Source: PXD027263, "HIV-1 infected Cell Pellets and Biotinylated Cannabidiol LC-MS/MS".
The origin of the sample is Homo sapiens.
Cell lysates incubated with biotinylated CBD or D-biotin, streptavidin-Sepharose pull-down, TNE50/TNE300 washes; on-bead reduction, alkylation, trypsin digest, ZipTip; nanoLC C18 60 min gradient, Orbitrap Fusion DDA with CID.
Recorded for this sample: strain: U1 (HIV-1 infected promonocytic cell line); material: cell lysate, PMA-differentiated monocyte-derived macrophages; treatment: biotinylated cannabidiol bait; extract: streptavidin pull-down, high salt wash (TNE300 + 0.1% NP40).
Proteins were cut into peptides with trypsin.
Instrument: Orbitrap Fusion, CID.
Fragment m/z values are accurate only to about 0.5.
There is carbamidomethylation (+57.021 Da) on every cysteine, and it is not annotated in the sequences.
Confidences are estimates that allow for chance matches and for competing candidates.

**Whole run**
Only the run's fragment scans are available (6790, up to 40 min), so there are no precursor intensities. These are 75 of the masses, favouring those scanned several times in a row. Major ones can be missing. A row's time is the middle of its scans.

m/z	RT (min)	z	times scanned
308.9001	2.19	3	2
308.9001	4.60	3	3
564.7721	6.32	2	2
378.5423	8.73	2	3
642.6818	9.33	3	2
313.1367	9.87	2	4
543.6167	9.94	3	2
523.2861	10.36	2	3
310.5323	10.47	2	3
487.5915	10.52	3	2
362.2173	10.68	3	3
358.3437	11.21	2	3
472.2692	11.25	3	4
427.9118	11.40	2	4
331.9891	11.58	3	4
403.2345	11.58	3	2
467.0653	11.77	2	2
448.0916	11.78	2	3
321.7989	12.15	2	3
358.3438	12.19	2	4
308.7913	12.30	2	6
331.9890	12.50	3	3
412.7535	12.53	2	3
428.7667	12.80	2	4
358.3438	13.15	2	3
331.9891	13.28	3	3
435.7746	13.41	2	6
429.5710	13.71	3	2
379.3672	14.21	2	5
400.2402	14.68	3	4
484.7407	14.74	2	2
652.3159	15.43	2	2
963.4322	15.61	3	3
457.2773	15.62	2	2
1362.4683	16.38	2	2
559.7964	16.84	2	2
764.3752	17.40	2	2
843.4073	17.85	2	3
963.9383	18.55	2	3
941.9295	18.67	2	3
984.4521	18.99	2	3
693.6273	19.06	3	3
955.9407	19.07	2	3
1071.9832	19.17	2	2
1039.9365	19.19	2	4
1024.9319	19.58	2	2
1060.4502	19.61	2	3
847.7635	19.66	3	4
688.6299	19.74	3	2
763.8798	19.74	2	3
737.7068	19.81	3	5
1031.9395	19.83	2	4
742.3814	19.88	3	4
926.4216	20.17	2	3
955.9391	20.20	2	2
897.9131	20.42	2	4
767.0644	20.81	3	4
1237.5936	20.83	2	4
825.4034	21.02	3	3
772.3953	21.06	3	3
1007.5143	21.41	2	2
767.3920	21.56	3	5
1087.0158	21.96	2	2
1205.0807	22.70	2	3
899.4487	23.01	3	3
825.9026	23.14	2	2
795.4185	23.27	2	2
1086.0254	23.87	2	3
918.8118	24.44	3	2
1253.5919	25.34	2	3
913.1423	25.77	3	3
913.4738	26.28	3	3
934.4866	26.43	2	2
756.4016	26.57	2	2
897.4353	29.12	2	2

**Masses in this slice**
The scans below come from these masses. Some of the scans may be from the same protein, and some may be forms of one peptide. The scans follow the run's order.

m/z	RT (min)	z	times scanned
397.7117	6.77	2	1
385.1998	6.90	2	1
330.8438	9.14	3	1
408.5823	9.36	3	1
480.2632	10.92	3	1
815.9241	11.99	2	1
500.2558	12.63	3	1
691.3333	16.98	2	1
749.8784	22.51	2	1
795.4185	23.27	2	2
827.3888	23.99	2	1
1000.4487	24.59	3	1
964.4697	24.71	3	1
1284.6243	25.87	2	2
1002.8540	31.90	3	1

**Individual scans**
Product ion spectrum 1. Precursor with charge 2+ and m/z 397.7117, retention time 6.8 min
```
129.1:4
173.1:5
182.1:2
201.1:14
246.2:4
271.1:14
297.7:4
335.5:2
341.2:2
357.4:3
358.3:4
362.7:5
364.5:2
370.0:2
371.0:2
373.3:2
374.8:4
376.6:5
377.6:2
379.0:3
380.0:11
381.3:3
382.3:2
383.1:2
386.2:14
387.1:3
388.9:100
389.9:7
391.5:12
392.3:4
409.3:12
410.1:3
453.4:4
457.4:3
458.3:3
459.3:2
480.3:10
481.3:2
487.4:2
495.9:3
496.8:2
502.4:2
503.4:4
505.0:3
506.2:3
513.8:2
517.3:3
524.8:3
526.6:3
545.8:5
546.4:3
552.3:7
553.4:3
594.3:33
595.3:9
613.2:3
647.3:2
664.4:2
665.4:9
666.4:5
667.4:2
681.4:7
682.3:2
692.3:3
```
Fragment matches: {"precursor-H2O++": 388.9, "y5": 594.3, "b4": 386.2, "b2": 201.1, "y3": 409.3, "y4": 480.3, "y5 M+1": 595.3, "y6": 681.4, "a2": 173.1, "y2": 246.2, "y3 M+1": 410.1, "b4 M+1": 387.1, "y4 M+1": 481.3, "y6 M+1": 682.3}
Assignment: LSNAYAR
P(correct): 0.95

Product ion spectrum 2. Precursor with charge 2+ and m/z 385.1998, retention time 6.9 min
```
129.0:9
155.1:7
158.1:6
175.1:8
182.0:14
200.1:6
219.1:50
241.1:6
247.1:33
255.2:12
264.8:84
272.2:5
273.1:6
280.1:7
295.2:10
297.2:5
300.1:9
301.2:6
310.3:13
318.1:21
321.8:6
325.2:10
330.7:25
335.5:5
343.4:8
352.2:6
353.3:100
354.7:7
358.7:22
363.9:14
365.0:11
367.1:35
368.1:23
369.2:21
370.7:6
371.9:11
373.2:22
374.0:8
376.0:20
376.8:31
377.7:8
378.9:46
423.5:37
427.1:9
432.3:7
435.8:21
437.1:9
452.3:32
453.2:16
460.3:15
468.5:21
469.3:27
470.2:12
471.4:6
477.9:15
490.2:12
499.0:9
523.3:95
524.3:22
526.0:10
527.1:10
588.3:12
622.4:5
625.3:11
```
Fragment matches: {"y5": 523.3, "a2": 219.1, "b2": 247.1, "y4": 452.3, "y5 M+1": 524.3, "b3": 318.1, "b5": 460.3, "y1": 182.0, "y2": 310.3, "b6": 588.3, "b3-H2O": 300.1, "a5": 432.3, "y6": 622.4}
Assignment: M[+15.9949]VAAAKY
P(correct): 0.98

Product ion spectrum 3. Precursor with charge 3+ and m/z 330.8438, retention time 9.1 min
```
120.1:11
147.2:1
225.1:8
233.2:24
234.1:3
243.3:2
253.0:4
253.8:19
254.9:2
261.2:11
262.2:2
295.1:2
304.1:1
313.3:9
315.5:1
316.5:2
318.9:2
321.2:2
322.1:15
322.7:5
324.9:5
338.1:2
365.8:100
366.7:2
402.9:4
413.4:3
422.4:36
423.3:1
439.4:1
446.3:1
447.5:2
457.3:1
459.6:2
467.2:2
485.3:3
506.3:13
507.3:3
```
Fragment matches: {"y6++": 365.8, "y7++": 422.4, "a2": 233.2, "y4++": 253.8, "y5++": 322.1, "y4": 506.3, "b2": 261.2, "imm F": 120.1, "precursor-H2O+++": 324.9, "y7-H2O++": 413.4, "b4": 485.3, "y4 M+1": 507.3}
Assignment: FLSHPAYR
P(correct): 0.99

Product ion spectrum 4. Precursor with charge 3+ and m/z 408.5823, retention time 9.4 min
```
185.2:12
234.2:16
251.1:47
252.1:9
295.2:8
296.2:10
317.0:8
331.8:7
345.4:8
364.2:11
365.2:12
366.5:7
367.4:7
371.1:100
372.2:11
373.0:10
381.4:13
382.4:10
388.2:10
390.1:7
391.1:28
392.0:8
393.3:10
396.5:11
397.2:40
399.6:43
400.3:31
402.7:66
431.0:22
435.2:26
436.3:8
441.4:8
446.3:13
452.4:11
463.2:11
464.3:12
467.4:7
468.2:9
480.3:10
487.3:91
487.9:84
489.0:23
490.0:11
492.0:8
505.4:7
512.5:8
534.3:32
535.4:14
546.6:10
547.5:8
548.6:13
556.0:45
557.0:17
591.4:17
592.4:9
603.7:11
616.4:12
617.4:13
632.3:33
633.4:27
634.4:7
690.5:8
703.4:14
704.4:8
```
Fragment matches: {"y9+++": 371.1, "y8++": 487.3, "precursor-H2O+++": 402.7, "b2": 251.1, "y9++": 556.0, "y4": 534.3, "y3": 435.2, "y7++": 431.0, "b5": 591.4, "y4 M+1": 535.4, "y6++": 381.4, "b3": 364.2, "b5++": 296.2, "b6": 690.5, "y3 M+1": 436.3}
Assignment: LHIVQVVCKK
P(correct): 0.99

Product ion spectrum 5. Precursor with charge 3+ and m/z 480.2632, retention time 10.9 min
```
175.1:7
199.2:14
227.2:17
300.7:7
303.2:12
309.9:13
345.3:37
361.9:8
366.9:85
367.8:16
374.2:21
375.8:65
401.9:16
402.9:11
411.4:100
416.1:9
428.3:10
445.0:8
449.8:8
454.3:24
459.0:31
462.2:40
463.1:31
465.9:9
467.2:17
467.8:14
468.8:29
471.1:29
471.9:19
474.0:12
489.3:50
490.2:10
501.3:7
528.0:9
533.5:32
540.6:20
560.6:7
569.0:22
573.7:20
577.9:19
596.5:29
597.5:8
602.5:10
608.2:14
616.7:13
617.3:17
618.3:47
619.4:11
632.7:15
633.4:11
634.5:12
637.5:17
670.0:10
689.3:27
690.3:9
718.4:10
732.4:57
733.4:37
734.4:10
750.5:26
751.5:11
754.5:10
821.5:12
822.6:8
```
Fragment matches: {"b8++": 411.4, "b7-H2O++": 366.9, "b7++": 375.8, "y4": 489.3, "y5": 618.3, "y6++": 345.3, "b10++": 533.5, "y6": 689.3, "b7": 750.5, "b11++ or y10-H2O++": 569.0, "y3": 374.2, "y10++": 577.9, "b6": 637.5, "y7++": 401.9, "y11++": 634.5, "y2": 303.2, "b8": 821.5, "y5 M+1": 619.4, "b7 M+1": 751.5, "y4 M+1": 490.2, "y6 M+1": 690.3, "b8 M+1": 822.6, "y5-H2O++": 300.7, "y1": 175.1}
Assignment: GNLRPVLAEDAQR
P(correct): 0.99

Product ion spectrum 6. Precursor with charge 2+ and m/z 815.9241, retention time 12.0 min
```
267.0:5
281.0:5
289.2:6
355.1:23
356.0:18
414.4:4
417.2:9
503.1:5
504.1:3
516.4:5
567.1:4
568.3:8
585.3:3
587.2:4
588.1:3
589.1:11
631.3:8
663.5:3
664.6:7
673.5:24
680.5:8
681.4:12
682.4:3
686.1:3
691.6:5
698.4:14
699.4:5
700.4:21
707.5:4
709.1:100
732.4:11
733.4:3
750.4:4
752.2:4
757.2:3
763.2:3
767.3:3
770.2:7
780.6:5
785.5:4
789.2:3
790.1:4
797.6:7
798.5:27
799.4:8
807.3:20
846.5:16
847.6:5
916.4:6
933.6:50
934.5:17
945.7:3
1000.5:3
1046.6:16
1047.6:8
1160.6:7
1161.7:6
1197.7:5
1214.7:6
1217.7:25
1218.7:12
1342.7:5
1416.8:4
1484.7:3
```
Fragment matches: {"y14++": 709.1, "y9": 933.6, "y12": 1217.7, "y13++": 673.5, "y9 M+1": 934.5, "y8": 846.5, "y10": 1046.6, "b7": 698.4, "b7-NH3": 681.4, "y12 M+1": 1218.7, "y7": 732.4, "y4": 417.2, "y6": 631.3, "y10 M+1": 1047.6, "b7-H2O": 680.5, "b6-NH3": 568.3, "y11": 1160.6, "y3": 289.2, "y9-NH3": 916.4, "y11 M+1": 1161.7, "b12": 1214.7, "y8 M+1": 847.6, "y5": 516.4, "b7 M+1": 699.4, "b13": 1342.7, "b12-NH3": 1197.7, "b4": 414.4, "b8": 785.5, "y14": 1416.8, "b10": 1000.5, "y7 M+1": 733.4, "b15": 1484.7, "b8-H2O": 767.3, "b6": 585.3, "b7-NH3 M+1": 682.4}
Assignment: TIAQGNLSNTDVQAAK
P(correct): 0.99

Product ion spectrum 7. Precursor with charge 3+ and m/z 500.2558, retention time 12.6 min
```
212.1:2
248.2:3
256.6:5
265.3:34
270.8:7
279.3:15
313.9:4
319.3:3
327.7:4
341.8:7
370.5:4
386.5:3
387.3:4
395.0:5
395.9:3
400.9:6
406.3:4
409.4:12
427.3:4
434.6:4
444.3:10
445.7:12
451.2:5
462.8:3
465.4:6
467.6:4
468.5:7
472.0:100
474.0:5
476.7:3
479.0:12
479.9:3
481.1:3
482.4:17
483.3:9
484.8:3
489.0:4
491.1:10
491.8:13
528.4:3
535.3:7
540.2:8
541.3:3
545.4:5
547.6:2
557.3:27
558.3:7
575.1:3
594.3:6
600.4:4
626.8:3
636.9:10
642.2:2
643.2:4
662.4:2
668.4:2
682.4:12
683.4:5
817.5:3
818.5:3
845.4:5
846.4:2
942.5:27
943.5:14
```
Fragment matches: {"y8++": 472.0, "b5": 557.3, "y8": 942.5, "b5++": 279.3, "y8 M+1": 943.5, "y6": 682.4, "b7++": 409.4, "b4": 444.3, "b5-NH3": 540.2, "b5 M+1": 558.3, "y6++": 341.8, "y5": 535.3, "y6 M+1": 683.4, "y7": 845.4, "b6++": 327.7, "y4": 406.3, "b5-NH3 M+1": 541.3, "b7": 817.5, "y9++": 528.4, "y7 M+1": 846.4}
Assignment: SKNNIPYFETSAK
P(correct): 0.99

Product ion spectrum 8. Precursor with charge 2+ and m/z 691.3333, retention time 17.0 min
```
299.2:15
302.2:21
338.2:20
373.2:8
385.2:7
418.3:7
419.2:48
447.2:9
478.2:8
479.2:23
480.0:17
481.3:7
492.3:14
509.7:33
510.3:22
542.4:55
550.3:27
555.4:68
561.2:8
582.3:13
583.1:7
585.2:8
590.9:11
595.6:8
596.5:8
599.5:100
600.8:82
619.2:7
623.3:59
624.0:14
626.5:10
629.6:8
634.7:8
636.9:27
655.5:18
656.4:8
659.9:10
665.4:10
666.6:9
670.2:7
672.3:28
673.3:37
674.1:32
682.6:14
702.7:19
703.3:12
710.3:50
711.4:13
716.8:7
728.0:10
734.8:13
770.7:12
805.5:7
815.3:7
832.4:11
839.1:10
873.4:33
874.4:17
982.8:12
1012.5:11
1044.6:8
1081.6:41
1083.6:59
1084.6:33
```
Fragment matches: {"y9++": 599.5, "y8": 1083.6, "y8++": 542.4, "y5": 710.3, "y8 M+1": 1084.6, "y6": 873.4, "b6": 672.3, "y4": 550.3, "y2": 338.2, "b6-NH3": 655.5, "y6 M+1": 874.4, "b3": 299.2, "b5-NH3": 492.3, "precursor-H2O++": 682.6, "y5 M+1": 711.4, "b7": 832.4, "b9": 1044.6, "b6-NH3 M+1": 656.4, "y10++": 634.7, "b7-NH3": 815.3}
Assignment: LANPLYCPDYR
P(correct): 0.99

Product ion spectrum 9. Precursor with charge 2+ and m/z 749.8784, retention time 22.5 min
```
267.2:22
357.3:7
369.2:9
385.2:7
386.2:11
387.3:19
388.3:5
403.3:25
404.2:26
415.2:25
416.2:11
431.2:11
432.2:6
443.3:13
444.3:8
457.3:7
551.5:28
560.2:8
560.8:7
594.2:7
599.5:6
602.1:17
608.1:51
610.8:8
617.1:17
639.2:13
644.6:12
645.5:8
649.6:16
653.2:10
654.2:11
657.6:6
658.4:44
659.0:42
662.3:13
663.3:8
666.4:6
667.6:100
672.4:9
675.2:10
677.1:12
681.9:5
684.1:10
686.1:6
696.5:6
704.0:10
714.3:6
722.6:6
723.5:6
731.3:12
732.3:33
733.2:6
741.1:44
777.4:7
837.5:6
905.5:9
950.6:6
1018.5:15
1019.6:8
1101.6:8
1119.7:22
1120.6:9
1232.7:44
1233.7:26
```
Fragment matches: {"b12++": 667.6, "b11-H2O++": 608.1, "b11": 1232.7, "precursor-H2O++": 741.1, "b11 M+1": 1233.7, "b10": 1119.7, "y2": 267.2, "b11++": 617.1, "b9": 1018.5, "b6": 662.3, "y12-H2O++": 684.1, "b10 M+1": 1120.6, "b8": 905.5, "b10-H2O": 1101.6, "b9 M+1": 1019.6, "b7": 777.4, "b4-NH3": 385.2, "y6": 722.6, "y7": 837.5, "y8": 950.6, "y11++": 657.6}
Assignment: NASEM[+15.9949]IDKLTLTF
P(correct): 0.99

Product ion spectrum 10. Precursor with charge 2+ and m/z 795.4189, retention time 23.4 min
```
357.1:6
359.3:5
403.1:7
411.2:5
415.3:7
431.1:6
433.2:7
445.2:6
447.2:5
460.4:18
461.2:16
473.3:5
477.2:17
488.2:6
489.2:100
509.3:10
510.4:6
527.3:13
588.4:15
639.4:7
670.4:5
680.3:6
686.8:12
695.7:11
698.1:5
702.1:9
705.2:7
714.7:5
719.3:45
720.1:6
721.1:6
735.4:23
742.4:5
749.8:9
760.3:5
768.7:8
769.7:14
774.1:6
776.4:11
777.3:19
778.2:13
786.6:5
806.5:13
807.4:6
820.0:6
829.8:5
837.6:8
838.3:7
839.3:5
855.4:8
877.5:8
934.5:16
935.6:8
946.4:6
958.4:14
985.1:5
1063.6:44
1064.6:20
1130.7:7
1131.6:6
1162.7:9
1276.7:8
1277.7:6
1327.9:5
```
Fragment matches: {"y9": 1063.6, "y6": 735.4, "y9 M+1": 1064.6, "y4": 460.4, "y8": 934.5, "y5": 588.4, "y7": 806.5, "b5": 527.3, "y12++": 695.7, "b5-H2O": 509.3, "y10": 1162.7, "y8 M+1": 935.6, "b8": 855.4, "y11": 1276.7, "b6-NH3": 639.4, "b10": 1130.7, "y11 M+1": 1277.7, "b10 M+1": 1131.6, "y7 M+1": 807.4, "y3": 359.3, "b4-NH3": 411.2, "precursor-H2O++": 786.6}
Assignment: EAINVEQAFQTIAR
P(correct): 0.99

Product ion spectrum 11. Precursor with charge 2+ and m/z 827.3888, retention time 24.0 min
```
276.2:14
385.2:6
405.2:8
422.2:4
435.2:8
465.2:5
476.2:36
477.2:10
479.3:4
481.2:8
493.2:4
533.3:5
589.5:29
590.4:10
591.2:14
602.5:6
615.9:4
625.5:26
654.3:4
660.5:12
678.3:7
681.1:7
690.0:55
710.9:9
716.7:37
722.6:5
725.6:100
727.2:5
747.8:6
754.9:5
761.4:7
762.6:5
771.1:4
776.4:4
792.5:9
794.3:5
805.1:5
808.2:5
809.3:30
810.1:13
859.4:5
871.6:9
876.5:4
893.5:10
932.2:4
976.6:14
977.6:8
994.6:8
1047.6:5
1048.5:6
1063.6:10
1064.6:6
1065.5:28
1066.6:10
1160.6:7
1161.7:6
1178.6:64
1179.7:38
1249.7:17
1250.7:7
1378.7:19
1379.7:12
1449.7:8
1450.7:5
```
Fragment matches: {"b11": 1178.6, "b11 M+1": 1179.7, "y4": 476.2, "y5": 589.5, "b10": 1065.5, "b13": 1378.7, "b12": 1249.7, "y2": 276.2, "y9": 976.6, "b5": 591.2, "y6": 660.5, "b13 M+1": 1379.7, "b10 M+1": 1066.6, "y4 M+1": 477.2, "y10": 1063.6, "y5 M+1": 590.4, "b8": 893.5, "b7": 792.5, "b9": 994.6, "y3": 405.2, "y9 M+1": 977.6, "b14": 1449.7, "y7": 761.4, "b6": 678.3, "b11-H2O": 1160.6, "b12 M+1": 1250.7, "y10 M+1": 1064.6, "b10-NH3": 1048.5, "b14 M+1": 1450.7, "b10-H2O": 1047.6, "b8-NH3": 876.5}
Assignment: AVCM[+15.9949]LSNTTAIAEAW
P(correct): 0.99

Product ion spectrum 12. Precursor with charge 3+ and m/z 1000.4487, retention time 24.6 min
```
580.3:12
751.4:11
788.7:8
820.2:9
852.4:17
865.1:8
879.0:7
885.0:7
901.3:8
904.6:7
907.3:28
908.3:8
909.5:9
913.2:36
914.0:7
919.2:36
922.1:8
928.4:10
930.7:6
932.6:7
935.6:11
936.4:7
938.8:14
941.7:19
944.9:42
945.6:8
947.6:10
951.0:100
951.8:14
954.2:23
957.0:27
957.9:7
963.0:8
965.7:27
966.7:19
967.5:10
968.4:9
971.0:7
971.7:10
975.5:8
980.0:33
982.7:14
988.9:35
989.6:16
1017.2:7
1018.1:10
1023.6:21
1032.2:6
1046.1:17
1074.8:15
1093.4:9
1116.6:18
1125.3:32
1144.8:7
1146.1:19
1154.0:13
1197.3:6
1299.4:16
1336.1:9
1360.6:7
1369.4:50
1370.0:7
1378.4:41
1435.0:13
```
Fragment matches: {"b27-H2O++": 1369.4, "b27++": 1378.4, "b17++": 988.9, "b17-H2O++": 980.0, "b21++": 1125.3, "y20++": 954.2, "y12": 1023.6, "b19++": 1046.1, "b7 or y9": 852.4, "b25++": 1299.4, "y22++ or b20++": 1074.8, "b22++": 1154.0, "b28++": 1435.0, "y8": 751.4, "b9": 1093.4, "y10": 909.5, "b22-H2O++": 1144.8, "y15": 1360.6, "b16++": 932.6, "b23++": 1197.3}
Assignment: EAESCDCLQGFQLTHSLGGGTGSGM[+15.9949]GTLL
P(correct): 0.99

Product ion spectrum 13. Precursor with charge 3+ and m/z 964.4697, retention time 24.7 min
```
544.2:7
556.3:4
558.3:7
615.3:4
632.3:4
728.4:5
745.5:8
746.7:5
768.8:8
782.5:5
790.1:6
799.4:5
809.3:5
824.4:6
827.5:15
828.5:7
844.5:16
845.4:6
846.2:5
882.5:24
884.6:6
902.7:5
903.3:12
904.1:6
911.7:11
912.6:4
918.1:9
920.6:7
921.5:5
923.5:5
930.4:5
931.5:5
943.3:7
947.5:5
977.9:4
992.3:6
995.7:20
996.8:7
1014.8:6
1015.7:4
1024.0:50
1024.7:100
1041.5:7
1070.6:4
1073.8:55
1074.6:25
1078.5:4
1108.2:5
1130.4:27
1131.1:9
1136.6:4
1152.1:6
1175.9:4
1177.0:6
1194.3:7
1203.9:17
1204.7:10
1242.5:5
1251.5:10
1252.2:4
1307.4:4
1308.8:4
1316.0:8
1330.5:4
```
Fragment matches: no assignments
Assignment: no confident match

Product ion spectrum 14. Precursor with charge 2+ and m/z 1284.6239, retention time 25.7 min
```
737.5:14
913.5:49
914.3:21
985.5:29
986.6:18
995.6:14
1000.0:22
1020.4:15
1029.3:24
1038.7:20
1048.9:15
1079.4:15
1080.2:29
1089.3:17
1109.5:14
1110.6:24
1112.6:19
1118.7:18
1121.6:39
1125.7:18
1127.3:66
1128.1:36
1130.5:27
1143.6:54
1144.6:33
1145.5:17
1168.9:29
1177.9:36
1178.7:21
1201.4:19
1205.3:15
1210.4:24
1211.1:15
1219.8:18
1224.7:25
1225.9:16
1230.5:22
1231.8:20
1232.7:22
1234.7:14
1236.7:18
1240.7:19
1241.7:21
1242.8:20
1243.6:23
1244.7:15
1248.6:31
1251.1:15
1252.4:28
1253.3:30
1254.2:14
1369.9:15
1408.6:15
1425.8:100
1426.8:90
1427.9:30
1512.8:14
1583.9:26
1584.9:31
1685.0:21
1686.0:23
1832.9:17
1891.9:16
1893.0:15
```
Fragment matches: {"b13": 1425.8, "b13 M+1": 1426.8, "y21++": 1127.3, "y11": 1143.6, "y22++": 1177.9, "y11 M+1": 1144.6, "b15 M+1": 1584.9, "y9": 985.5, "b15": 1583.9, "y12-H2O": 1224.7, "b16 M+1": 1686.0, "b16": 1685.0, "y9 M+1": 986.6, "y18": 1891.9, "y12-H2O M+1": 1225.9, "y18 M+1": 1893.0, "y7": 737.5, "b14": 1512.8}
Assignment: LTTPTYGDLNHLVSATM[+15.9949]SGVTTCL
P(correct): 0.80

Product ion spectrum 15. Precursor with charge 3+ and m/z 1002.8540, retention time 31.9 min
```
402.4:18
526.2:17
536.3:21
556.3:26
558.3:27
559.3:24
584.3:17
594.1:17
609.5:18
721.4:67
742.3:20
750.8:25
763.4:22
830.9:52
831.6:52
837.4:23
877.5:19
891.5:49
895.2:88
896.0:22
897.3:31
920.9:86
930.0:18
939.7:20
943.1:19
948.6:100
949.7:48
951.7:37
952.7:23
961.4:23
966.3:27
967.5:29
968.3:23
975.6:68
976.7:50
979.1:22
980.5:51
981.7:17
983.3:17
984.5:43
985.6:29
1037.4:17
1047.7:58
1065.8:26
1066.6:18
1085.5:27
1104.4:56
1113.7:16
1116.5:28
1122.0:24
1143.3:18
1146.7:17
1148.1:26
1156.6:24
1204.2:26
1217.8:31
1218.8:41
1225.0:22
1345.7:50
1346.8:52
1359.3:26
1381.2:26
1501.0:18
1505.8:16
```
Fragment matches: {"y9": 948.6, "y16++": 895.2, "b8": 975.6, "y6": 721.4, "y10": 1047.7, "b9": 1104.4, "y15++": 830.9, "b11 M+1": 1346.8, "b11": 1345.7, "b8 M+1": 976.7, "y8": 891.5, "y9 M+1": 949.7, "y17++": 951.7, "b10": 1217.8, "y5": 558.3, "y19++": 1065.8, "b24++": 1359.3, "y14++": 750.8, "y20++": 1122.0, "b6": 763.4, "b21++": 1225.0, "y3": 402.4, "b20++": 1143.3, "y14": 1501.0, "y11": 1146.7, "b12": 1505.8}
Assignment: LM[+15.9949]EPIYLVEIQCPEQVVGGIYGVLNR as its M+1 isotope
P(correct): 0.90

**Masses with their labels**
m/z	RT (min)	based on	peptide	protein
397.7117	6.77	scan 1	LSNAYAR	CLIC1 (or a close relative)
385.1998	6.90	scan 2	M[+15.9949]VAAAKY	ATP5F1C
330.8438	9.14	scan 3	FLSHPAYR	DNM2 (or a close relative)
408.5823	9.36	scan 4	LHIVQVVCKK	CLIC1
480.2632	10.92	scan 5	GNLRPVLAEDAQR	ITGAM
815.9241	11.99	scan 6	TIAQGNLSNTDVQAAK	UQCRC2
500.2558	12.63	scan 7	SKNNIPYFETSAK	RAB7A
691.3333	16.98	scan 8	LANPLYCPDYR	UQCRC2
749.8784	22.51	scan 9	NASEM[+15.9949]IDKLTLTF	ATP5F1C
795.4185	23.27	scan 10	EAINVEQAFQTIAR	RAB7A
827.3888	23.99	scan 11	AVCM[+15.9949]LSNTTAIAEAW	TUBA1B (or a close relative)
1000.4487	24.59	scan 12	EAESCDCLQGFQLTHSLGGGTGSGM[+15.9949]GTLL	TUBB (or a close relative)
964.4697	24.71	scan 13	unknown	-
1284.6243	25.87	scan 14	LTTPTYGDLNHLVSATM[+15.9949]SGVTTCL (uncertain)	TUBB (or a close relative), if the peptide is right
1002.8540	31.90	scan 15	LM[+15.9949]EPIYLVEIQCPEQVVGGIYGVLNR as its M+1 isotope	EEF2

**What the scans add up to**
- Scans 1 and 4: 2 peptides of Chloride intracellular channel protein 1 (CLIC1, O00299). These scans cover residues 184-193 and 210-216 of its 241 residues. 1 of the peptides could also come from a close relative.
- Scans 2 and 9: 2 peptides of ATP synthase F(1) complex subunit gamma, mitochondrial (ATP5F1C, P36542). These scans cover residues 50-56 and 263-275 of its 298 residues.
- Scans 6 and 8: 2 peptides of Cytochrome b-c1 complex subunit 2, mitochondrial (UQCRC2, P22695). These scans cover residues 186-196 and 360-375 of its 453 residues.
- Scans 7 and 10: 2 peptides of Ras-related protein Rab-7a (RAB7A, P51149). These scans cover residues 145-171 of its 207 residues.